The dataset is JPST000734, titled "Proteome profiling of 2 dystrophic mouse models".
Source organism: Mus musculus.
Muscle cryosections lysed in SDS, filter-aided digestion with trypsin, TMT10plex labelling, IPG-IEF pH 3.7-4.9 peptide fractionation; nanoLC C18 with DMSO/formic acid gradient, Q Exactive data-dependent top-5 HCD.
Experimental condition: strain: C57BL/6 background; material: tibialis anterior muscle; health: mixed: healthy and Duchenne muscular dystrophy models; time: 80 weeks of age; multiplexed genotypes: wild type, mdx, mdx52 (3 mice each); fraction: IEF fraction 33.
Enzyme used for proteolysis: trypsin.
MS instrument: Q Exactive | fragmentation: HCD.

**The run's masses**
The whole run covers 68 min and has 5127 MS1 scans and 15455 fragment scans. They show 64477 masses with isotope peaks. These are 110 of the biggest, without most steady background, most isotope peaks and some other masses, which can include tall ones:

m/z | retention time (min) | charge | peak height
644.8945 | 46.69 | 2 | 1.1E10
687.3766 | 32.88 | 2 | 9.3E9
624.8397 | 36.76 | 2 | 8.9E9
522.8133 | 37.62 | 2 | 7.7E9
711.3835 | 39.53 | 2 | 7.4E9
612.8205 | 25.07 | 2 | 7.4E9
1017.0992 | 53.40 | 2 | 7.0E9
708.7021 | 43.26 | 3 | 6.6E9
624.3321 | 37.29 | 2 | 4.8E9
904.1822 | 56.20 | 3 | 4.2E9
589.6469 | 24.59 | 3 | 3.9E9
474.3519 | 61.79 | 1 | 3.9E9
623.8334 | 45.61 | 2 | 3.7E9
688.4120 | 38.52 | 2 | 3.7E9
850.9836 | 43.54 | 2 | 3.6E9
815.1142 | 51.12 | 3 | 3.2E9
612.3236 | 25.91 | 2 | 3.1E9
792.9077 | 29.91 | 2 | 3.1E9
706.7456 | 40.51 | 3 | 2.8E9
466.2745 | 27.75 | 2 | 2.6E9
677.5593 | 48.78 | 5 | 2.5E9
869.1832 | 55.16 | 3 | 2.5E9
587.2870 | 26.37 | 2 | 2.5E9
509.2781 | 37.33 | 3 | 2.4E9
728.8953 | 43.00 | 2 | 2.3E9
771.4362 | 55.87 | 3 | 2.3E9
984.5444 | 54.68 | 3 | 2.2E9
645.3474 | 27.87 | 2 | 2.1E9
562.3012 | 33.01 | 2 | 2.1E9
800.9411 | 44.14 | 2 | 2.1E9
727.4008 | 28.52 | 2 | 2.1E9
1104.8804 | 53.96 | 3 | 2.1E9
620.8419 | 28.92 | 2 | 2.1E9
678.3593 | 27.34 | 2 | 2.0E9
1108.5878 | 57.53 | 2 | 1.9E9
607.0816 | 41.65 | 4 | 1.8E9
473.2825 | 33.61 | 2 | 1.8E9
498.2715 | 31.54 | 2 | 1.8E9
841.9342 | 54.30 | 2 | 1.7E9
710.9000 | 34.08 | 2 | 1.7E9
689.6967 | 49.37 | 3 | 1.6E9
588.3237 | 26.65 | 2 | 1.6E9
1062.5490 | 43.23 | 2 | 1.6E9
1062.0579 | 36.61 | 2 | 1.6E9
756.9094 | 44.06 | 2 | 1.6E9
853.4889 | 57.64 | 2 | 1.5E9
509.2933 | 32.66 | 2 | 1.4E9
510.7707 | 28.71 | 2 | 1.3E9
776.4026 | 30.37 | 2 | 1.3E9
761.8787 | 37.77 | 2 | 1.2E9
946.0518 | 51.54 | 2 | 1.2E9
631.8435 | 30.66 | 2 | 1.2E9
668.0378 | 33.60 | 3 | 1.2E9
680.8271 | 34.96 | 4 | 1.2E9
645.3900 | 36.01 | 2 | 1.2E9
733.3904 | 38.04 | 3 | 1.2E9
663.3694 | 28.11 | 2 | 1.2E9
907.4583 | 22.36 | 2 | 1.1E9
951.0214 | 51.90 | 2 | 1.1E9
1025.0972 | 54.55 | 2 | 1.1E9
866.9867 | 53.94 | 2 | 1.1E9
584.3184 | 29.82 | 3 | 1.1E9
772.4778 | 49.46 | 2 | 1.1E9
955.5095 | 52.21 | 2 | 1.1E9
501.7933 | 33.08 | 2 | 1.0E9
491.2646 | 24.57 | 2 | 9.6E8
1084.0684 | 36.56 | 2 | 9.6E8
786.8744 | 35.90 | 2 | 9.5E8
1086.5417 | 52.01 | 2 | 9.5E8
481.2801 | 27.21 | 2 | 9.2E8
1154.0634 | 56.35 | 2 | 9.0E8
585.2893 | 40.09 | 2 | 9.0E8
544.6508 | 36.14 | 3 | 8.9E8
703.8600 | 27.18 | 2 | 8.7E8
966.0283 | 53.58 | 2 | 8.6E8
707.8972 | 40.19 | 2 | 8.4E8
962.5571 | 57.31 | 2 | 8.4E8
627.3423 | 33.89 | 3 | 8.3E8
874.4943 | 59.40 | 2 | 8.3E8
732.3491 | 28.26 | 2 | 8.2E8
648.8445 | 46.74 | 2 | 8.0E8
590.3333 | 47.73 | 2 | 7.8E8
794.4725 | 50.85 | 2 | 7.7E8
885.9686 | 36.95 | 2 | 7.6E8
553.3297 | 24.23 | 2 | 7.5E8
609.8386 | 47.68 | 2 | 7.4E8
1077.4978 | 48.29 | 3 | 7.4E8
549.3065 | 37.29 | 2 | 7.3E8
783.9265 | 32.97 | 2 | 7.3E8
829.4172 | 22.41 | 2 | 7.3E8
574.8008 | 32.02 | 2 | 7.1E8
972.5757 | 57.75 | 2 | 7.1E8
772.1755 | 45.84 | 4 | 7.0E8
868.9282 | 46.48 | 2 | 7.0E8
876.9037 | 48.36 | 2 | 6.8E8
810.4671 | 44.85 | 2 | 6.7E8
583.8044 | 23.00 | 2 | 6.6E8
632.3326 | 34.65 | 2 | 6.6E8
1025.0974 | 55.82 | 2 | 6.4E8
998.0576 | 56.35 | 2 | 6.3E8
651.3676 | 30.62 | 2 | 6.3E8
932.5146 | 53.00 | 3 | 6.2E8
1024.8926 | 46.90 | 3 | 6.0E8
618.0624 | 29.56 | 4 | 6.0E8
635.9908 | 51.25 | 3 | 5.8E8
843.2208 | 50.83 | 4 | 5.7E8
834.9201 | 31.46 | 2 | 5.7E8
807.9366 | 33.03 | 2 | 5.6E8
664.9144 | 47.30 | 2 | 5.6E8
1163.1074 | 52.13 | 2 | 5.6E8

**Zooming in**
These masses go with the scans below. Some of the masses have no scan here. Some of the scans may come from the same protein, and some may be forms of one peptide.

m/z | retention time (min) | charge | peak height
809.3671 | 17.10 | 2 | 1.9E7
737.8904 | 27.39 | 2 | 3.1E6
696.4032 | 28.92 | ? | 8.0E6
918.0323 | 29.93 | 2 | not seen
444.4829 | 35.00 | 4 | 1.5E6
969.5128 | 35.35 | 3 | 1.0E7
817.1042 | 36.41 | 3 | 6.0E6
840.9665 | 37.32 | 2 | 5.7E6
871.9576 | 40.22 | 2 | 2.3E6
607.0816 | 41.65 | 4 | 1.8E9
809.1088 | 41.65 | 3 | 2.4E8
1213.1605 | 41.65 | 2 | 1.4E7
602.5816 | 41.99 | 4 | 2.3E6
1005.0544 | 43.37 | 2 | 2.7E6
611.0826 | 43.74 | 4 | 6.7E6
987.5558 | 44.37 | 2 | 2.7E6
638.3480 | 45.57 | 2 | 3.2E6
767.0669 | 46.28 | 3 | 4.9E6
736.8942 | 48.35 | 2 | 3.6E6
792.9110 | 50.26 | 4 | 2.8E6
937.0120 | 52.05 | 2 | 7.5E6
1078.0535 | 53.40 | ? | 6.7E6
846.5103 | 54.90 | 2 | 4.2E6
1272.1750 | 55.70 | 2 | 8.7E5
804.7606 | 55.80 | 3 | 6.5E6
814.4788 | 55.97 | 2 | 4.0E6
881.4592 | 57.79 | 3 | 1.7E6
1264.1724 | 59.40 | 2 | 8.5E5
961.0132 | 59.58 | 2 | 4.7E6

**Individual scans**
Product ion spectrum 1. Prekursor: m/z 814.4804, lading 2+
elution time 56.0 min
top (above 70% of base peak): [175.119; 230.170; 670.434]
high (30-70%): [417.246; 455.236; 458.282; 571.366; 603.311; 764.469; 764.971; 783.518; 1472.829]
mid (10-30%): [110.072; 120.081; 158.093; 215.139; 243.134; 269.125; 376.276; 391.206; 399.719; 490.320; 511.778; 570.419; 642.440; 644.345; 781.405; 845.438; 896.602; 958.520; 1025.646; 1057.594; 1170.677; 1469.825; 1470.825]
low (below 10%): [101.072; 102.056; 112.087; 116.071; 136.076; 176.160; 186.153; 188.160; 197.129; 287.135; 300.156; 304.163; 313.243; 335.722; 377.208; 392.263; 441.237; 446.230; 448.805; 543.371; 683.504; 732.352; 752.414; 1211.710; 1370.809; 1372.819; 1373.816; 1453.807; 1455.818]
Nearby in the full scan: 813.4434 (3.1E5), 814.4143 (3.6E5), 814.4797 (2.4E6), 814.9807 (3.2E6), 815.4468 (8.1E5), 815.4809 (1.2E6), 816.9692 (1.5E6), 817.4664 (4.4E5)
Ion assignments:
y(1) +R	175.119
y(2) +E	304.163
y(3) +L	417.246
y(5) +GE	603.311
y(6) +E	732.352
y(7) +L	845.438
y(8) +I	958.520
y(9) +V	1057.594
y(10) +L	1170.677
b(1) +(tmt)-K(succ)	458.282
b(2) +L	571.366
b(3) +V	670.434
b(4) +I	783.518
b(5) +L	896.602
b(5)++	448.805
b(6) +E	1025.646
b(8) +GE	1211.710
y(1)-NH3	158.093
y(2)-NH3	287.135
a(2)	543.371
a(3)	642.440
int(LE-CO)	215.139
int(LE)	243.134
int(LEG)	300.156
E immonium	102.056
R-NH3 immonium	112.087
intact tag	230.170
Ranked matches:
- (tmt)-K(succ)LVILEGELER [0.90]
From: Tropomyosin beta chain (Tpm2, P58774)

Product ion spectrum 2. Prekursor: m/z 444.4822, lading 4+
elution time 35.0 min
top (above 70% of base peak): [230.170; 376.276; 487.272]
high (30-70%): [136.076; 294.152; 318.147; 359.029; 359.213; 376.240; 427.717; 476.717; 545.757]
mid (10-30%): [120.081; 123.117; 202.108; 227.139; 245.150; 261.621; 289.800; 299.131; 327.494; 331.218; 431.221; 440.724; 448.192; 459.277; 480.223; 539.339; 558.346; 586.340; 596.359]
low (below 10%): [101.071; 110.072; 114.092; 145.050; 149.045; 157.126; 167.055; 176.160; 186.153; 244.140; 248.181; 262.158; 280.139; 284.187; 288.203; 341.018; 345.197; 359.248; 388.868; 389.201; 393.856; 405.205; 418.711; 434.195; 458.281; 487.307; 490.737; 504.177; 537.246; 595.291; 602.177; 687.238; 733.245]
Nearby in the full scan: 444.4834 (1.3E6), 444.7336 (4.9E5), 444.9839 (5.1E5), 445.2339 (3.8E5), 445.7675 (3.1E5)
Ion assignments:
y(1) +K(tmt)	376.276
y(2) +Y	539.339
y(3) +G	596.359
y(8)++	545.757
y(9)++ +V	595.291
b(1) +(tmt)-E	359.213
b(2) +Q	487.272
b(3) +V	586.340
y(1)-NH3	359.248
y(6)-NH3++	480.223
y(8)-NH3++	537.246
a(1)	331.218
a(2)	459.277
a(3)	558.346
Q immonium	101.071
Y immonium	136.076
intact tag	230.170
Ranked matches:
- (tmt)-EQVVGGDVQGYK(tmt) with a calcium ion in place of two protons (+37.947 Da) (unlocalised) [0.90]
From: Xin actin-binding repeat-containing protein 1 (Xirp1, O70373)

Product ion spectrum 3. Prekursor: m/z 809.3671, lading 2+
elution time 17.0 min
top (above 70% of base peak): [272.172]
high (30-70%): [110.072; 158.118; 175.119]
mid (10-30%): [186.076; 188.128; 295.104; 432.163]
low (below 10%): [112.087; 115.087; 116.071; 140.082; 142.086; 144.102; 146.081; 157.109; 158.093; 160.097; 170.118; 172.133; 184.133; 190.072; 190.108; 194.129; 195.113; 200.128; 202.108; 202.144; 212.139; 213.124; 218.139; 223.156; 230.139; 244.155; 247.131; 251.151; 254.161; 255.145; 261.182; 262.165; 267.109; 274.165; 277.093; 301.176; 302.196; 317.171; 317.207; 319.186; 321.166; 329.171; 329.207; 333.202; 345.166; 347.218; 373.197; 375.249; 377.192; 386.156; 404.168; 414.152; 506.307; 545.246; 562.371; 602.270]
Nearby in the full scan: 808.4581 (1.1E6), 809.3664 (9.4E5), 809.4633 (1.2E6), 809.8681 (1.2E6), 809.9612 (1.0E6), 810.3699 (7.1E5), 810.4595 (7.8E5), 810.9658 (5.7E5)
Ion assignments: -
Ranked matches: none found

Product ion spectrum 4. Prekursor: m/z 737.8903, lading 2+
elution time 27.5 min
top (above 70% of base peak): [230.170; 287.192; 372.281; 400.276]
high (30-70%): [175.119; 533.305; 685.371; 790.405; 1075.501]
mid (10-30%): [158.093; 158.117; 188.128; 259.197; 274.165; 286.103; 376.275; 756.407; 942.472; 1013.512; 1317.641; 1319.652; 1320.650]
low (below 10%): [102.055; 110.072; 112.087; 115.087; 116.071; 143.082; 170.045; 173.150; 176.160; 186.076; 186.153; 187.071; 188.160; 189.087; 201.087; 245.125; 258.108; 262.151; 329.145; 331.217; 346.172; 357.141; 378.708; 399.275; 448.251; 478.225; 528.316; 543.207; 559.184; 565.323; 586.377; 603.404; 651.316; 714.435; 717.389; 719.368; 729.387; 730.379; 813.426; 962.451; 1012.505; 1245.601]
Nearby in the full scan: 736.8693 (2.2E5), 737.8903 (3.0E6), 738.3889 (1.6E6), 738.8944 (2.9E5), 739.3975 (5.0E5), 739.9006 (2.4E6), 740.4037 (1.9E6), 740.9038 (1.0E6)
Ion assignments:
y(1) +R	175.119
y(2) +S	262.151
y(5) +AVT	533.305
y(7) +GE	719.368
y(8) +A	790.405
y(10) +GD	962.451
y(11) +P(ox)	1075.501
b(1) +(tmt)-G	287.192
b(2) +L	400.276
b(5) +P(ox)GD	685.371
b(6) +A	756.407
b(7) +G	813.426
b(8) +E	942.472
b(9) +A	1013.512
y(1)-NH3	158.093
y(2)-NH3	245.125
y(3)-NH3	346.172
a(1)	259.197
a(2)	372.281
int(DA)	187.071
int(TS)	189.087
int(EA)	201.087
int(AGE)	258.108
int(P(ox)GD)	286.103
int(AGEA)	329.145
int(P(ox)GDA)	357.141
int(P(ox)GDAGE)	543.207
E immonium	102.055
R-NH3 immonium	112.087
intact tag	230.170
Ranked matches:
- (tmt)-GLP(ox)GDAGEAVTSR [0.90]
From: Collagen alpha-4(IV) chain (Col4a4, Q9QZR9)

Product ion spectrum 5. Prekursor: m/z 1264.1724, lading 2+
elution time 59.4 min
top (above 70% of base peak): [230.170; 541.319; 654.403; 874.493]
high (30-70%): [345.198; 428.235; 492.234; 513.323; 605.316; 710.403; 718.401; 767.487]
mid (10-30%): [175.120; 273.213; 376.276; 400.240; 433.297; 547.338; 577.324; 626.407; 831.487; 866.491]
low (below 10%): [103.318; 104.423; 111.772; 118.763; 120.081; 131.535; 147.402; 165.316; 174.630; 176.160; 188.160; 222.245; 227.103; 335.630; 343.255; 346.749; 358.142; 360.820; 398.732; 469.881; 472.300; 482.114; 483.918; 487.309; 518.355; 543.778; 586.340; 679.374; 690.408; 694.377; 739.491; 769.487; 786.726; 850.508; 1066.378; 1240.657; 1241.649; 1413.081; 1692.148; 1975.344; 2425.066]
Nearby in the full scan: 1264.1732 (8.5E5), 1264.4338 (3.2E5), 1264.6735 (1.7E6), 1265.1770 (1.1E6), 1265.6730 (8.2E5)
Ion assignments:
y(1) +K(tmt)	376.276
y(2) +G	433.297
y(3) +N	547.338
y(4) +Y	710.403
y(6) +GV	866.491
y(10)	1240.657
b(1) +(tmt)-D	345.198
b(2) +M(ox)	492.234
b(3) +I	605.316
b(4) +I	718.401
b(5) +L	831.487
b(2)-CH4SO	428.235
b(3)-CH4SO	541.319
b(4)-CH4SO	654.403
b(5)-CH4SO	767.487
a(3)	577.324
a(4)	690.408
int(PEM)	358.142
intact tag	230.170
Ranked matches:
- (tmt)-DM(ox)IILPEMVGSMVGVYNGK(tmt) [0.99]
From: Small ribosomal subunit protein uS19 (Rps15, P62843)

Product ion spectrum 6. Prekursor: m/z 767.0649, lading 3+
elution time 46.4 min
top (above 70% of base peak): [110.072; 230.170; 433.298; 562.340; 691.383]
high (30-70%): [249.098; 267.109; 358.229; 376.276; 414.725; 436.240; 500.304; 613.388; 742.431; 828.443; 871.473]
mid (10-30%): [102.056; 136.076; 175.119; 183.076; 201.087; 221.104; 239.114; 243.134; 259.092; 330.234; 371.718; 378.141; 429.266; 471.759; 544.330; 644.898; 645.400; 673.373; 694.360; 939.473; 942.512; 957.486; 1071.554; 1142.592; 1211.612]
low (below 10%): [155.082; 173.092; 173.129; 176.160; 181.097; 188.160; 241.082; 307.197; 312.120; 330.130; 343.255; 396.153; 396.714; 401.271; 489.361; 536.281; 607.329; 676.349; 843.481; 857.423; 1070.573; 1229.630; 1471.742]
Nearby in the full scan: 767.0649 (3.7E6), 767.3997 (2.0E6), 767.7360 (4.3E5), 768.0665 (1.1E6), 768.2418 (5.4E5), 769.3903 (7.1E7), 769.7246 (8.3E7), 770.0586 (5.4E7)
Ion assignments:
y(1) +K(tmt)	376.276
y(2) +G	433.298
y(3) +E	562.340
y(4) +E	691.383
y(5) +H	828.443
y(5)++	414.725
y(6) +E	957.486
y(7) +L	1070.573
b(1) +(tmt)-Q	358.229
b(2) +A	429.266
b(3) +A	500.304
b(4) +L	613.388
b(5) +E	742.431
b(6) +E	871.473
b(7) +A	942.512
b(8) +E	1071.554
b(9) +A	1142.592
b(10) +S	1229.630
b(12) +LE	1471.742
y(3)-H2O	544.330
y(4)-H2O	673.373
y(6)-H2O	939.473
b(10)-H2O	1211.612
a(1)	330.234
a(2)	401.271
a(6)	843.481
int(EA-CO)	173.092
int(EA-H2O)	183.076
int(EA)	201.087
int(EH-CO)	239.114
int(EE-H2O)	241.082
int(LE)	243.134
int(EH-H2O)	249.098
int(EE)	259.092
int(EH)	267.109
int(EEA-H2O)	312.120
int(EEA)	330.130
int(EHE-H2O)	378.141
int(EHE)	396.153
E immonium	102.056
H immonium	110.072
intact tag	230.170
Ranked matches:
- (tmt)-QAALEEAEASLEHEEGK(tmt) [0.99]
From: Myosin-1 (Myh1, Q5SX40) (or a close relative)

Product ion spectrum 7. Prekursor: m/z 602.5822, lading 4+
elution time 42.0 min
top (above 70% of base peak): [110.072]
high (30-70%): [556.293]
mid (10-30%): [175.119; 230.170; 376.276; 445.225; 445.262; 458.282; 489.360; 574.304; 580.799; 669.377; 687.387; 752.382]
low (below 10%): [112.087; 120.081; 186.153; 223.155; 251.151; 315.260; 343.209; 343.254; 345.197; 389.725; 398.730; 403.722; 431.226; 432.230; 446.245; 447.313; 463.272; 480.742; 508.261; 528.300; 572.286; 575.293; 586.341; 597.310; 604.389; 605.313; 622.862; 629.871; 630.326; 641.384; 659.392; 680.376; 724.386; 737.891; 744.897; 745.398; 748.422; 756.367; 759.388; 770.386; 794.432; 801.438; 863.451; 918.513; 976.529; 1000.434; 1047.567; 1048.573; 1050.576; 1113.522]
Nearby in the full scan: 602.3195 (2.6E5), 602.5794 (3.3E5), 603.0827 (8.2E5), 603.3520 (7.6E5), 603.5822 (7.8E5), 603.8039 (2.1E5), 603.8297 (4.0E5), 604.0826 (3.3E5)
Ion assignments: -
Ranked matches: none found

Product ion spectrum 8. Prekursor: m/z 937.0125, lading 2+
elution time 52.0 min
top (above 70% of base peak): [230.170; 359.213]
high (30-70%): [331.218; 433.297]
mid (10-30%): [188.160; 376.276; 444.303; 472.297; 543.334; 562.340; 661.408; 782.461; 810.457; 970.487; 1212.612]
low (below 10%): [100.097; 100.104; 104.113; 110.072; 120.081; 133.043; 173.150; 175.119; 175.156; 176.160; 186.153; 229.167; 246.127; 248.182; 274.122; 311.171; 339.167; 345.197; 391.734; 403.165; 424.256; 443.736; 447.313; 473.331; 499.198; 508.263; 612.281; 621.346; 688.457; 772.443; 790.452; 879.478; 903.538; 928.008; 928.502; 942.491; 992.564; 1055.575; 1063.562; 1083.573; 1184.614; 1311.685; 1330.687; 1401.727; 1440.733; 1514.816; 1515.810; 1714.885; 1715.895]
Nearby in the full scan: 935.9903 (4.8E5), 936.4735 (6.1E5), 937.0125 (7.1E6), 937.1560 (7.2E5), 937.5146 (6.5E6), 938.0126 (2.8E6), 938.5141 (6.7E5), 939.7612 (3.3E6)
Ion assignments:
y(1) +K(tmt)	376.276
y(2) +G	433.297
y(3) +E	562.340
y(4) +V	661.408
y(5) +E	790.452
y(6) +L	903.538
y(7) +C(cam)	1063.562
y(10) +D(-h2o)GL	1330.687
y(11) +A	1401.727
y(12) +I	1514.816
b(1) +(tmt)-E	359.213
b(2) +I	472.297
b(3) +A	543.334
b(6) +D(-h2o)GL	810.457
b(7) +C(cam)	970.487
b(8) +L	1083.573
b(9) +E	1212.612
b(10) +V	1311.685
b(11) +E	1440.733
y(5)-H2O	772.443
a(1)	331.218
a(2)	444.303
a(6)	782.461
a(7)	942.491
a(8)	1055.575
a(9)	1184.614
precursor-H2O++	928.008
precursor-NH3++	928.502
int(LC(cam)-CO)	246.127
int(LC(cam))	274.122
int(IAD(-h2o)G)	339.167
int(C(cam)LE)	403.165
C(cam) immonium	133.043
intact tag	230.170
y(12) isotope	1515.810
Ranked matches:
- (tmt)-EIAD(-h2o)GLC(cam)LEVEGK(tmt) [0.85]
- something unlisted [0.15]
From: Translationally-controlled tumor protein (Tpt1, P63028)

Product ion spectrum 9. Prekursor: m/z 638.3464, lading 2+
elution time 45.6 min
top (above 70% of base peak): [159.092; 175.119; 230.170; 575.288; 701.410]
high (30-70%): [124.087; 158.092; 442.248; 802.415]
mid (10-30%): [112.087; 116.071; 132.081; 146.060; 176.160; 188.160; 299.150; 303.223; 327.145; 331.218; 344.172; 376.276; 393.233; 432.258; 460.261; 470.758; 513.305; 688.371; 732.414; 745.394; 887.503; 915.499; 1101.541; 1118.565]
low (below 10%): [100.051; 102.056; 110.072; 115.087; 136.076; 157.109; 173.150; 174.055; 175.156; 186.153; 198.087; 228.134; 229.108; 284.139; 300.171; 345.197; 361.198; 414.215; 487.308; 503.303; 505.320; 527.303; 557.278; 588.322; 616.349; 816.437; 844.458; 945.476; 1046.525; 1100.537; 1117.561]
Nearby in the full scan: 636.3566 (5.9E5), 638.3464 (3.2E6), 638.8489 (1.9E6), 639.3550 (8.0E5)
Ion assignments:
y(1) +R	175.119
y(2) +W	361.198
y(5) +GGL	588.322
y(6) +I	701.410
y(7) +D	816.437
y(8) +E	945.476
b(1) +(tmt)-T	331.218
b(2) +E	460.261
b(3) +D	575.288
b(4) +I	688.371
b(5) +G	745.394
b(6) +G	802.415
b(7) +L	915.499
y(1)-H2O	157.109
y(1)-NH3	158.092
y(2)-NH3	344.172
b(2)-H2O	442.248
b(3)-H2O	557.278
a(1)	303.223
a(7)	887.503
int(IGG)	228.134
int(LW)	300.171
int(GGLW)	414.215
E immonium	102.056
R-NH3 immonium	112.087
W immonium	159.092
intact tag	230.170
Ranked matches:
- (tmt)-TEDIGGLWR [0.99]
From: Dimethylaniline monooxygenase [N-oxide-forming] 2 (Fmo2, Q8K2I3)

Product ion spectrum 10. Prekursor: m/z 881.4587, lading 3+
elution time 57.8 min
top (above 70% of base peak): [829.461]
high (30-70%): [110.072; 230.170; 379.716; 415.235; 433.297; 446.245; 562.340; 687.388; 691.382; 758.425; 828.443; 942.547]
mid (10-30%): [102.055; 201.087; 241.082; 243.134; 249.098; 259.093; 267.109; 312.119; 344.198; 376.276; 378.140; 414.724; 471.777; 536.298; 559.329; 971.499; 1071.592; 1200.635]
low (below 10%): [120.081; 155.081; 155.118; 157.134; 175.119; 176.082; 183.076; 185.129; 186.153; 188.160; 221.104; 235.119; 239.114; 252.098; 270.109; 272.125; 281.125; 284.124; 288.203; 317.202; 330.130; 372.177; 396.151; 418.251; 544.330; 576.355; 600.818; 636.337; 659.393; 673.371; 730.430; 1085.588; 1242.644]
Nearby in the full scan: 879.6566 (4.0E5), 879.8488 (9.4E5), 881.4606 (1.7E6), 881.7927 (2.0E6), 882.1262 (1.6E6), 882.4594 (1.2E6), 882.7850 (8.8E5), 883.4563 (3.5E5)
Against scan 6, this peptide measures about 343.18 Da heavier. Shared peaks include scan 6's y(1), y(2), y(3), y(4), y(5) and y(5)++.
Ion assignments:
y(1) +K(tmt)	376.276
y(2) +G	433.297
y(3) +E	562.340
y(4) +E	691.382
y(5) +H	828.443
y(5)++	414.724
y(6) +E(me)	971.499
y(9) +ASL	1242.644
b(1) +(tmt)-S	317.202
b(2) +E	446.245
b(3) +L	559.329
b(4) +Q	687.388
b(5) +A	758.425
b(6) +A	829.461
b(7) +L	942.547
b(8) +E	1071.592
b(9) +E	1200.635
y(3)-H2O	544.330
y(4)-H2O	673.371
a(2)	418.251
a(4)	659.393
a(5)	730.430
int(AL-CO)	157.134
int(EA-H2O)	183.076
int(AL)	185.129
int(EA)	201.087
int(HE-CO)	239.114
int(EE-H2O)	241.082
int(EL)	243.134
int(HE-H2O)	249.098
int(EE)	259.093
int(HE)	267.109
int(AEA)	272.125
int(E(me)H)	281.125
int(EEA-H2O)	312.119
int(EEA)	330.130
int(LEE)	372.177
int(HEE-H2O)	378.140
int(HEE)	396.151
E immonium	102.055
H immonium	110.072
intact tag	230.170
Ranked matches:
- (tmt)-SELQAALEEAEASLE(me)HEEGK(tmt) [0.90]
From: Myosin-1 (Myh1, Q5SX40)

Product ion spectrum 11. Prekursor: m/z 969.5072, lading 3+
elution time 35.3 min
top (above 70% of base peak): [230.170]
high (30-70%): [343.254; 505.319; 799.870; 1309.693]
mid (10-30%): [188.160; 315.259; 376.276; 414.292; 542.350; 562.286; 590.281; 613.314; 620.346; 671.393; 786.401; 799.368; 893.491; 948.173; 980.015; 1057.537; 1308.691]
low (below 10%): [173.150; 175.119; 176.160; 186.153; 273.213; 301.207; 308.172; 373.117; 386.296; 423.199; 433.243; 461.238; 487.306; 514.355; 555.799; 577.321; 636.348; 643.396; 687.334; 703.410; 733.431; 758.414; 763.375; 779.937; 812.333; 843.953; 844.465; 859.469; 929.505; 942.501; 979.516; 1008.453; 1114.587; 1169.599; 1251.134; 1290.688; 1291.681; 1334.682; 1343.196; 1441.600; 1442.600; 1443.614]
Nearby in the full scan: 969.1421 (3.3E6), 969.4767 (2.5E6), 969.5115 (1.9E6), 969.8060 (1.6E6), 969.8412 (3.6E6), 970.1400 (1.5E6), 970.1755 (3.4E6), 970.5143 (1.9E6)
Ion assignments:
y(1) +K(tmt)	376.276
y(2) +E	505.319
y(3) +D	620.346
y(4) +L	733.431
y(10)++	843.953
y(11)++ +V	893.491
b(1) +(tmt)-L	343.254
b(2) +A	414.292
b(3) +Q	542.350
b(4) +E	671.393
b(6) +ST	859.469
y(2)-H2O	487.306
y(5)-NH3	844.465
b(8)-CH4SO	1057.537
a(1)	315.259
a(2)	386.296
a(3)	514.355
a(4)	643.396
precursor-CH4SO+++	948.173
intact tag	230.170
Ranked matches:
- (tmt)-LAQESTM(ox)DVEND(-h2o)K(tmt)QQLDEK(tmt) [0.70]
- (tmt)-LAQESTM(ox)DVE(-h2o)NDK(tmt)QQLDEK(tmt) [0.10]
- something unlisted [0.20]
From: Myosin-1 (Myh1, Q5SX40), if the peptide is right

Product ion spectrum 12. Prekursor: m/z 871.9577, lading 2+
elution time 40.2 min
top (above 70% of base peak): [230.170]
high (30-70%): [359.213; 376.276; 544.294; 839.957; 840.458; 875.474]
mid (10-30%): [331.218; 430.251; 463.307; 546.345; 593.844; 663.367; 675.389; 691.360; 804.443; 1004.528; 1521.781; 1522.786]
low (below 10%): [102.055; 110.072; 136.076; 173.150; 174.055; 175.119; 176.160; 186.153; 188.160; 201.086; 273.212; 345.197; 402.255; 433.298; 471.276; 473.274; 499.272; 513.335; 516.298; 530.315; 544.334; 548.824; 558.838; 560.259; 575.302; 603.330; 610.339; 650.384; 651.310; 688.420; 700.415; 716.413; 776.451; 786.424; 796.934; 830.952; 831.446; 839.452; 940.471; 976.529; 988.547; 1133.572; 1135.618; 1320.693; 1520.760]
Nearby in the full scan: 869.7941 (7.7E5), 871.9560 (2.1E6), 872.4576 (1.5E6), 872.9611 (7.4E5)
Ion assignments:
y(1) +K(tmt)	376.276
y(2) +S	463.307
y(3) +M(ox)	610.339
b(1) +(tmt)-E	359.213
b(2) +A	430.251
b(3) +N	544.294
b(4) +F	691.360
b(5) +L	804.443
b(6) +A	875.474
b(7) +E	1004.528
b(8) +E	1133.572
y(3)-CH4SO	546.345
y(4)-CH4SO	675.389
y(7)-CH4SO	988.547
y(8)-CH4SO	1135.618
y(10)-CH4SO	1320.693
b(5)-H2O	786.424
a(1)	331.218
a(2)	402.255
a(3)	516.298
a(4)	663.367
a(5)	776.451
a(7)	976.529
precursor-CH4SO++	839.957
E immonium	102.055
intact tag	230.170
precursor-CH4SO++ isotope	840.458
Ranked matches:
- (tmt)-EANFLAEEM(ox)SK(tmt) [0.99]
From: Kinesin-like protein KIF13A (Kif13a, Q9EQW7)

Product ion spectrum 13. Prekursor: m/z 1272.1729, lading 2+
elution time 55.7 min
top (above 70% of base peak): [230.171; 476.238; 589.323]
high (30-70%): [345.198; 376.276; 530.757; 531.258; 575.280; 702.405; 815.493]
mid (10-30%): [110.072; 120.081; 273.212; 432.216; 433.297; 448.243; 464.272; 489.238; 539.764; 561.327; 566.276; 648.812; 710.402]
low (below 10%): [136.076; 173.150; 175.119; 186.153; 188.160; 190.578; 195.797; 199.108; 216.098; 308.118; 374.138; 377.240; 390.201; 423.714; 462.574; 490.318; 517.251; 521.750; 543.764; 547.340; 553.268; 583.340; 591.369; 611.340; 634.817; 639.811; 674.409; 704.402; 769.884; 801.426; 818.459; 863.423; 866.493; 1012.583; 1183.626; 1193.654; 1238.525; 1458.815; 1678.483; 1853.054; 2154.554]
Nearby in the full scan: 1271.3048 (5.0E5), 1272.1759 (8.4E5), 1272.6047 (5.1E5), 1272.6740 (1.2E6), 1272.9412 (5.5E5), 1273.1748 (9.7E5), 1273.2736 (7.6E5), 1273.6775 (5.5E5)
Relative to scan 5, this peptide measures about 16.00 Da heavier. The peaks in common include scan 5's b(1), y(1), y(2), y(3), y(4) and y(6).
Ion assignments:
y(1) +K(tmt)	376.276
y(2) +G	433.297
y(3) +N	547.340
y(4) +Y	710.402
y(6) +GV	866.493
b(1) +(tmt)-D	345.198
b(2) +M	476.238
b(3) +I	589.323
b(4) +I	702.405
b(5) +L	815.493
a(2)	448.243
a(3)	561.327
a(4)	674.409
int(PEM(ox))	374.138
Y immonium	136.076
intact tag	230.171
Ranked matches:
- (tmt)-DMIILPEM(ox)VGSM(ox)VGVYNGK(tmt) [0.99]
From: Small ribosomal subunit protein uS19 (Rps15, P62843)

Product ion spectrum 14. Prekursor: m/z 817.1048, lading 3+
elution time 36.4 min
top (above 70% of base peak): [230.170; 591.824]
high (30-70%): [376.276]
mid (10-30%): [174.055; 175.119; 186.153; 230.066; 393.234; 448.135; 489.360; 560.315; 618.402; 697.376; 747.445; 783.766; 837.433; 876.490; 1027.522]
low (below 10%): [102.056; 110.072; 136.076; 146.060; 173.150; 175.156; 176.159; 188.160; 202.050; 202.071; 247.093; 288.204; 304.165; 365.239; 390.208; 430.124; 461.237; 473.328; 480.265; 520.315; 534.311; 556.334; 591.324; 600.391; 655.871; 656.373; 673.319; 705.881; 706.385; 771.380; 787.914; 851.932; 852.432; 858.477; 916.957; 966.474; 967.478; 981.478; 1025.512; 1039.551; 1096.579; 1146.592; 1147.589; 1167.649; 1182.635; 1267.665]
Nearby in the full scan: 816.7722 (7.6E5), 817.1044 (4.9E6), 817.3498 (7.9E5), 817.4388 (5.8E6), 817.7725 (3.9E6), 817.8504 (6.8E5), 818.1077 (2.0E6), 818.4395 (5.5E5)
Ion assignments:
y(1) +K(tmt)	376.276
y(2) +I	489.360
y(3) +E	618.402
y(4) +E	747.445
y(5) +E	876.490
y(6) +Y	1039.551
y(7) +K(succ)	1267.665
b(1) +(tmt)-Y	393.234
b(2) +S	480.265
b(5)++ +TK(tmt)E	534.311
b(6) +D	1182.635
b(6)++	591.824
b(7)++ +K(succ)	705.881
b(9)++ +YE	851.932
y(3)-H2O	600.391
y(5)-H2O	858.477
a(1)	365.239
E immonium	102.056
Y immonium	136.076
intact tag	230.170
b(7)++ isotope	706.385
b(9)++ isotope	852.432
Ranked matches:
- (tmt)-YSTK(tmt)EDK(succ)YEEEIK(tmt) [0.90]
From: Tropomyosin beta chain (Tpm2, P58774)

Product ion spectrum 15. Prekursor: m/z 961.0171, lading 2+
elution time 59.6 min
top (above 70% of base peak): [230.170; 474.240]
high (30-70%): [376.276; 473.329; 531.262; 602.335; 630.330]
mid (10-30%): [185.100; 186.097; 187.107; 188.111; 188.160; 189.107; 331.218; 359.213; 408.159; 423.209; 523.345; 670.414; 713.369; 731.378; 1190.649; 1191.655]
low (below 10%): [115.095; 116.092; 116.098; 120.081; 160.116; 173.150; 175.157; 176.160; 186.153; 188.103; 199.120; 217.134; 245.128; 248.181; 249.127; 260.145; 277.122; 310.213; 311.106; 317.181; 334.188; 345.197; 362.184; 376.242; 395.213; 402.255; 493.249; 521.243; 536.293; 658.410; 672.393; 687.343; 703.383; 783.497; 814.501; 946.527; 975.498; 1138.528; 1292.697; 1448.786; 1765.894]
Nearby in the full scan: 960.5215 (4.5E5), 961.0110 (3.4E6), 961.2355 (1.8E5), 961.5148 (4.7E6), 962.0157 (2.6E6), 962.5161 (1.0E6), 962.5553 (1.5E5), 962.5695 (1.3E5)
Ion assignments:
y(1) +K(tmt)	376.276
y(2) +F	523.345
y(3) +F	670.414
y(4) +I	783.497
y(5) +M(diox)	946.527
y(7) +PF	1190.649
b(1) +(tmt)-E	359.213
b(2) +D	474.240
b(3) +G	531.262
b(4) +V	630.330
b(5) +T	731.378
b(7) +PF	975.498
b(8) +M(diox)	1138.528
b(5)-H2O	713.369
a(1)	331.218
a(4)	602.335
a(5)	703.383
int(PF-CO)	217.134
int(PF)	245.128
int(M(diox)I-CO)	249.127
int(M(diox)I)	277.122
int(FM(diox))	311.106
int(PFM(diox))	408.159
int(PFM(diox)I)	521.243
F immonium	120.081
intact tag	230.170
y(7) isotope	1191.655
Ranked matches:
- (tmt)-EDGVTPFM(diox)IFFK(tmt) [0.90]
From: Translationally-controlled tumor protein (Tpt1, P63028)

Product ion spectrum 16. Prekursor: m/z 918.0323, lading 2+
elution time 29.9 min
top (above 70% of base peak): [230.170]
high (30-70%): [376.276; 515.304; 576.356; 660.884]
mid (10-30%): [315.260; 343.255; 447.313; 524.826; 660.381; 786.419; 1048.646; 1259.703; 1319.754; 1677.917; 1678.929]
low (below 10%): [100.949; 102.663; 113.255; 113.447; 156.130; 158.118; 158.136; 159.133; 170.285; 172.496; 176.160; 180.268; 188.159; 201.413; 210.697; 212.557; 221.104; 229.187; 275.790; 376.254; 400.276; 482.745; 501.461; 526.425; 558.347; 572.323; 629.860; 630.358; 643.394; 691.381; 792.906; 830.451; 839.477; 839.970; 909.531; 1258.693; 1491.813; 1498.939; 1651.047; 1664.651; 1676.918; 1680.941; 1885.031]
Ion assignments:
y(1) +K(tmt)	376.276
y(2) +A	447.313
y(3) +E	576.356
y(4) +D	691.381
y(5) +K(tmt)	1048.646
y(5)++	524.826
y(8) +GVD	1319.754
y(8)++	660.381
y(10) +GD	1491.813
b(1) +(tmt)-L	343.255
b(2) +G	400.276
b(3) +D	515.304
b(4) +G	572.323
b(6) +VD	786.419
b(8) +K(tmt)D	1258.693
b(8)++	629.860
y(3)-H2O	558.347
a(1)	315.260
intact tag	230.170
b(8)++ isotope	630.358
y(8)++ isotope	660.884
b(8) isotope	1259.703
Ranked matches:
- (tmt)-LGDGVDK(tmt)DEAK(tmt) with an M+1 precursor [0.99]
From: Cytochrome c oxidase assembly factor 7 (Coa7, Q921H9)

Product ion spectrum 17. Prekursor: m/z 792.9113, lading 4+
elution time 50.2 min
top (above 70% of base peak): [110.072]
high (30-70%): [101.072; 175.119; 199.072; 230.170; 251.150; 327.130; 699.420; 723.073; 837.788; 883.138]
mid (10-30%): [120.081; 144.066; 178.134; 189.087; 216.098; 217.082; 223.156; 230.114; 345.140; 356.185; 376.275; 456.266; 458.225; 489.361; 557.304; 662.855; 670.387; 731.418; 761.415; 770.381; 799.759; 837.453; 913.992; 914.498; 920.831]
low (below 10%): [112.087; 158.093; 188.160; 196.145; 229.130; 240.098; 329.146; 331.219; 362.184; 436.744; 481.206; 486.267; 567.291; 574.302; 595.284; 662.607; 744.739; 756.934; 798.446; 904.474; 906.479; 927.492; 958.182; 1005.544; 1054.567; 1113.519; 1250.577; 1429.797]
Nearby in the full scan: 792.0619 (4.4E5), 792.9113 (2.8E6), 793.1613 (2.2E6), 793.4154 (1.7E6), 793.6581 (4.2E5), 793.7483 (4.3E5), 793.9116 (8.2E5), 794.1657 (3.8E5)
Ion assignments:
y(1) +R	175.119
y(10)++	731.418
y(21)+++	904.474
b(2) +DT	217.082
b(3) +Q	345.140
b(4) +L	458.225
b(5) +H	595.284
y(1)-NH3	158.093
y(4)-CH4SO	486.267
y(5)-CH4SO	557.304
y(6)-CH4SO	670.387
y(7)-CH4SO	798.446
y(8)-CH4SO	927.492
y(10)-CH4SO++	699.420
b(2)-H2O	199.072
b(3)-H2O	327.130
a(2)	189.087
a(5)	567.291
int(HLDD)	481.206
Q immonium	101.072
H immonium	110.072
R-NH3 immonium	112.087
intact tag	230.170
Ranked matches:
- DTQLHLDDALRGQEDLK(tmt)EQLAM(ox)VER [0.85]
- something unlisted [0.15]
From: Myosin-1 (Myh1, Q5SX40) (or a close relative)

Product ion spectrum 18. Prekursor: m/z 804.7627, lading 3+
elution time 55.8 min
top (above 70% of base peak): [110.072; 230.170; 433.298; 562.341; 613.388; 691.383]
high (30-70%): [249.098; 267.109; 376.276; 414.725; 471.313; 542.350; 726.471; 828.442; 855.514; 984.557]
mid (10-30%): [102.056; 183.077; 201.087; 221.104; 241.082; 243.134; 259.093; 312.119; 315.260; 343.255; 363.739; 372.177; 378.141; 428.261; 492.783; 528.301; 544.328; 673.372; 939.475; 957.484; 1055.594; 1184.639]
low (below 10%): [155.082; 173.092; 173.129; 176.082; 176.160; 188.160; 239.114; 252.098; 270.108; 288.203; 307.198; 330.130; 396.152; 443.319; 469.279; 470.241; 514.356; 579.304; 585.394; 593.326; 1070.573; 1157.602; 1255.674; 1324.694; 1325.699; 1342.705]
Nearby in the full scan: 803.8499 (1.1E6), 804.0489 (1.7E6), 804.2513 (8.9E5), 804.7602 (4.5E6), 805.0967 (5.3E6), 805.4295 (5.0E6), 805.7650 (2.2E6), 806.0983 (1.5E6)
Ion assignments:
y(1) +K(tmt)	376.276
y(2) +G	433.298
y(3) +E	562.341
y(4) +E	691.383
y(5) +H	828.442
y(5)++	414.725
y(6) +E	957.484
y(7) +L	1070.573
y(8) +S	1157.602
y(8)++	579.304
b(1) +(tmt)-L	343.255
b(2) +Q	471.313
b(3) +A	542.350
b(4) +A	613.388
b(5) +L	726.471
b(6) +E	855.514
b(7) +E	984.557
b(8) +A	1055.594
b(9) +E	1184.639
b(10) +A	1255.674
b(11) +S	1342.705
y(3)-H2O	544.328
y(4)-H2O	673.372
y(6)-H2O	939.475
y(6)-H2O++	470.241
b(11)-H2O	1324.694
a(1)	315.260
a(2)	443.319
a(3)	514.356
a(4)	585.394
int(EA-CO)	173.092
int(EA-H2O)	183.077
int(EA)	201.087
int(EH-CO)	239.114
int(EE-H2O)	241.082
int(LE)	243.134
int(EH-H2O)	249.098
int(EE)	259.093
int(EH)	267.109
int(EEA-H2O)	312.119
int(EEA)	330.130
int(LEE)	372.177
int(EHE-H2O)	378.141
int(EHE)	396.152
E immonium	102.056
H immonium	110.072
intact tag	230.170
b(11)-H2O isotope	1325.699
Ranked matches:
- (tmt)-LQAALEEAEASLEHEEGK(tmt) [0.50]
- (tmt)-IQAALEEAEASLEHEEGK(tmt) [0.50]
From: Myosin-1 (Myh1, Q5SX40) (or a close relative)

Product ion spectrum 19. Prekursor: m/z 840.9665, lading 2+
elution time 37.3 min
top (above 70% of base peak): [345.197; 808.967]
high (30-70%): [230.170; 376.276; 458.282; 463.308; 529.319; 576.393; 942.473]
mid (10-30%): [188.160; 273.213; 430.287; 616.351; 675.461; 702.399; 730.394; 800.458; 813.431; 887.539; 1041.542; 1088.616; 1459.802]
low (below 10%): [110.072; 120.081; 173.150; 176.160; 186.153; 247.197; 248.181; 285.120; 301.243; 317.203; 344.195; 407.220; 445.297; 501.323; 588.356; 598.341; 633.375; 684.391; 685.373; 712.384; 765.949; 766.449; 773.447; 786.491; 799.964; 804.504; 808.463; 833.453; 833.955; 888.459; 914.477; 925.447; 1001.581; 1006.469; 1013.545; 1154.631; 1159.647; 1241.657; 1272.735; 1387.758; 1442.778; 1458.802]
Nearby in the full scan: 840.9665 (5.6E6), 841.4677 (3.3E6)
Ion assignments:
y(1) +K(tmt)	376.276
y(2) +S	463.308
y(3) +I	576.393
y(4) +V	675.461
y(5) +E	804.504
b(1) +(tmt)-D	345.197
b(2) +L	458.282
b(3) +A	529.319
b(4) +S	616.351
b(5) +N	730.394
b(7) +M(ox)E	1006.469
y(2)-H2O	445.297
y(5)-H2O	786.491
y(6)-CH4SO	887.539
y(7)-CH4SO	1001.581
y(8)-CH4SO	1088.616
y(9)-CH4SO	1159.647
y(10)-CH4SO	1272.735
b(4)-H2O	598.341
b(5)-H2O	712.384
b(6)-CH4SO	813.431
b(7)-CH4SO	942.473
b(8)-CH4SO	1041.542
b(9)-CH4SO	1154.631
b(10)-CH4SO	1241.657
a(1)	317.203
a(2)	430.287
a(3)	501.323
a(4)	588.356
a(5)	702.399
precursor-CH4SO++	808.967
intact tag	230.170
Ranked matches:
- (tmt)-DLASNM(ox)EVISK(tmt) [0.99]
From: Myosin-1 (Myh1, Q5SX40)

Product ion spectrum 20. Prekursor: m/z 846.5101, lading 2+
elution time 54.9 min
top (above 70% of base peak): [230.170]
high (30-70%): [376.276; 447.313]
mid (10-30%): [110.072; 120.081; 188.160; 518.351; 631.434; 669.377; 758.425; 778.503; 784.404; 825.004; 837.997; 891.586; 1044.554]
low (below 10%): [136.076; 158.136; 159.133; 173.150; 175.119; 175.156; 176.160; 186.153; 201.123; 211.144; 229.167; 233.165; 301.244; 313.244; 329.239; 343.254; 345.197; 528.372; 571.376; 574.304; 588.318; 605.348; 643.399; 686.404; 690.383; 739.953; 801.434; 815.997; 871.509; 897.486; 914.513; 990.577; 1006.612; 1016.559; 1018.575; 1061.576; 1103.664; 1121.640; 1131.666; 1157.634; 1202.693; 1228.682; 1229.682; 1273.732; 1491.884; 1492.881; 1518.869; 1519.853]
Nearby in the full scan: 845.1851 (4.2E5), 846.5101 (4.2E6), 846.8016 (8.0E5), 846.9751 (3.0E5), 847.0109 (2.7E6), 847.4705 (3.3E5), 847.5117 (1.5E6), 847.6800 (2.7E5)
Ion assignments:
y(1) +K(tmt)	376.276
y(2) +A	447.313
y(3) +A	518.351
y(4) +L	631.434
y(5) +F	778.503
y(6) +L	891.586
y(7) +D	1006.612
y(8) +D	1121.640
b(1) +(tmt)-L	343.254
b(5)	914.513
b(6) +F	1061.576
b(5)-NH3	897.486
b(6)-NH3	1044.554
b(7)-NH3	1157.634
b(8)-NH3	1228.682
precursor-NH3++	837.997
F immonium	120.081
intact tag	230.170
b(8)-NH3 isotope	1229.682
Ranked matches:
- (tmt)-LK(succ)DDLFLAAK(tmt) [0.90]
From: Histone-lysine N-methyltransferase Smyd1 (Smyd1, P97443)

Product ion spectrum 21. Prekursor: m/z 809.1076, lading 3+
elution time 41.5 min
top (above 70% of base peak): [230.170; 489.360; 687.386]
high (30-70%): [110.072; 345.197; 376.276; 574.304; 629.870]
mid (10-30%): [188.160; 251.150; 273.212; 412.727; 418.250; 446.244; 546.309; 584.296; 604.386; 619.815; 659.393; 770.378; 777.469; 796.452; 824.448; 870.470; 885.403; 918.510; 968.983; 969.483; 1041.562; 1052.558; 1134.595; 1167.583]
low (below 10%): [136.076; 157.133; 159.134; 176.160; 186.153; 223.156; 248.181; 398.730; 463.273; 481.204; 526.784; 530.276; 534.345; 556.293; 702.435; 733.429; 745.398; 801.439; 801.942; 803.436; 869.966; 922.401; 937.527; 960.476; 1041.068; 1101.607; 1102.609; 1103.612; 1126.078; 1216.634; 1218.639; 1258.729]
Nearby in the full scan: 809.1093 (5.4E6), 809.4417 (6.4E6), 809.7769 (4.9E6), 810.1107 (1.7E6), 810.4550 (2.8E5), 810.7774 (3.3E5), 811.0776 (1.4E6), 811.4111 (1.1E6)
Ion assignments:
y(1) +K(tmt)	376.276
y(2) +L	489.360
y(3) +D	604.386
y(4) +E	733.429
y(6) +GQ	918.510
y(9) +ALR	1258.729
y(9)++	629.870
y(12)++ +LDD	801.439
y(13)++ +H	869.966
y(16)++ +TQL	1041.068
b(1) +(tmt)-D	345.197
b(2) +T	446.244
b(3) +Q	574.304
b(4) +L	687.386
b(5) +H	824.448
b(5)++	412.727
b(6) +L	937.527
b(7) +D	1052.558
b(7)++	526.784
b(8) +D	1167.583
b(8)++	584.296
b(9)++ +A	619.815
b(15)++	968.983
b(3)-H2O	556.293
b(11)-H2O++	745.398
b(15)-NH3++	960.476
a(2)	418.250
a(3)	546.309
a(4)	659.393
a(5)	796.452
precursor-NH3+++	803.436
int(LH-CO)	223.156
int(LH)	251.150
int(HLDD)	481.204
H immonium	110.072
intact tag	230.170
y(12)++ isotope	801.942
y(13)++ isotope	870.470
b(15)++ isotope	969.483
y(16)++ isotope	1041.562
Ranked matches:
- (tmt)-DTQLHLDDALRGQEDLK(tmt) [0.99]
From: Myosin-1 (Myh1, Q5SX40) (or a close relative)

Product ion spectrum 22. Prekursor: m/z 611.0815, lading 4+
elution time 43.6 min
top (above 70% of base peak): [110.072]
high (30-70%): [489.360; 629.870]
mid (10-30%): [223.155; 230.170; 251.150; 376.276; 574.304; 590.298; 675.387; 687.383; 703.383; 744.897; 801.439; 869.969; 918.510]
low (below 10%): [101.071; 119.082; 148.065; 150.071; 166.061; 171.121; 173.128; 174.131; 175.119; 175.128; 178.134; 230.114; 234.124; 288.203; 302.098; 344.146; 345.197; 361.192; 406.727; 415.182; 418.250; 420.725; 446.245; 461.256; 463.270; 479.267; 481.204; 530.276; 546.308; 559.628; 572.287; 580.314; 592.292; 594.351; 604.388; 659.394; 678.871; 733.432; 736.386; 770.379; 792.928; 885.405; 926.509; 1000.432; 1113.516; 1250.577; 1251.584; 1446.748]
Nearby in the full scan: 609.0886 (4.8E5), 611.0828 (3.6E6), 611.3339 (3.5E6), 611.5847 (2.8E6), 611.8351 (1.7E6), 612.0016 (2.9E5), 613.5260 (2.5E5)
Ion assignments: -
Ranked matches: not identified

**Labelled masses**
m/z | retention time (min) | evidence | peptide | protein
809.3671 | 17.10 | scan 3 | unlabelled | -
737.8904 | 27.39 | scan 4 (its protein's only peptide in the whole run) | (tmt)-GLP(ox)GDAGEAVTSR | Col4a4 (rests on one peptide)
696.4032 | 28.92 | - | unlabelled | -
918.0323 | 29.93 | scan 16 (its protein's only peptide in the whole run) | (tmt)-LGDGVDK(tmt)DEAK(tmt) with an M+1 precursor | Coa7 (rests on one peptide)
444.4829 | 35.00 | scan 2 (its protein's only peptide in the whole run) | (tmt)-EQVVGGDVQGYK(tmt) with a calcium ion in place of two protons (+37.947 Da); the site is not settled | Xirp1 (rests on one peptide)
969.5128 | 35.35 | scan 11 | (tmt)-LAQESTM(ox)DVEND(-h2o)K(tmt)QQLDEK(tmt) (uncertain) | Myh1, if the peptide is right
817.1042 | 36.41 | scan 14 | (tmt)-YSTK(tmt)EDK(succ)YEEEIK(tmt) | Tpm2
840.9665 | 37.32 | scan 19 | (tmt)-DLASNM(ox)EVISK(tmt) | Myh1
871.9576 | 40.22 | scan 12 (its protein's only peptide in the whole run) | (tmt)-EANFLAEEM(ox)SK(tmt) | Kif13a (rests on one peptide)
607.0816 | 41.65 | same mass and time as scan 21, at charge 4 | (tmt)-DTQLHLDDALRGQEDLK(tmt) | Myh1 (or a close relative)
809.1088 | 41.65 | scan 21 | (tmt)-DTQLHLDDALRGQEDLK(tmt) | Myh1 (or a close relative)
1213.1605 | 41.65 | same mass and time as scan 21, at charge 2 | (tmt)-DTQLHLDDALRGQEDLK(tmt) | Myh1 (or a close relative)
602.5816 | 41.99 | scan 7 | unlabelled | -
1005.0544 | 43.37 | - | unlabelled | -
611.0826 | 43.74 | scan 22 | unlabelled | -
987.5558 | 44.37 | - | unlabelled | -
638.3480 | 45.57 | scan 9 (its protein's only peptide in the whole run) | (tmt)-TEDIGGLWR | Fmo2 (rests on one peptide)
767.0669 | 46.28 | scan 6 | (tmt)-QAALEEAEASLEHEEGK(tmt) | Myh1 (or a close relative)
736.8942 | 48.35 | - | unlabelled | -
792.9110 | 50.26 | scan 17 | DTQLHLDDALRGQEDLK(tmt)EQLAM(ox)VER | Myh1 (or a close relative)
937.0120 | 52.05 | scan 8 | (tmt)-EIAD(-h2o)GLC(cam)LEVEGK(tmt) | Tpt1
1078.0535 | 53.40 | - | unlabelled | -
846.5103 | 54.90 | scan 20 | (tmt)-LK(succ)DDLFLAAK(tmt) | Smyd1
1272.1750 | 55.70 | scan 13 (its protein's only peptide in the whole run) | (tmt)-DMIILPEM(ox)VGSM(ox)VGVYNGK(tmt) | Rps15 (rests on one peptide)
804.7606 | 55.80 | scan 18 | (tmt)-LQAALEEAEASLEHEEGK(tmt) (I or L uncertain) | Myh1 (or a close relative)
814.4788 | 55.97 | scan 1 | (tmt)-K(succ)LVILEGELER | Tpm2
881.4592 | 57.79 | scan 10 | (tmt)-SELQAALEEAEASLE(me)HEEGK(tmt) | Myh1
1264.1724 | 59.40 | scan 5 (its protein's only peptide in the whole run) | (tmt)-DM(ox)IILPEMVGSMVGVYNGK(tmt) | Rps15 (rests on one peptide)
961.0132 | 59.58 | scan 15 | (tmt)-EDGVTPFM(diox)IFFK(tmt) | Tpt1

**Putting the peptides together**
- Scans 1 and 14: 2 peptides of Tropomyosin beta chain (Tpm2, P58774). These scans cover residues 168-178 and 214-226 of its 284 residues.
- Scans 6, 10, 17, 18, 19 and 21: 6 peptides of Myosin-1 (Myh1, Q5SX40). These scans cover residues 1237-1247, 1545-1564 and 1659-1683 of its 1942 residues. 4 of the peptides could also come from a close relative. Scan 11 may belong here too.
- Scans 8 and 15: 2 peptides of Translationally-controlled tumor protein (Tpt1, P63028). These scans cover residues 22-34 and 153-164 of its 172 residues.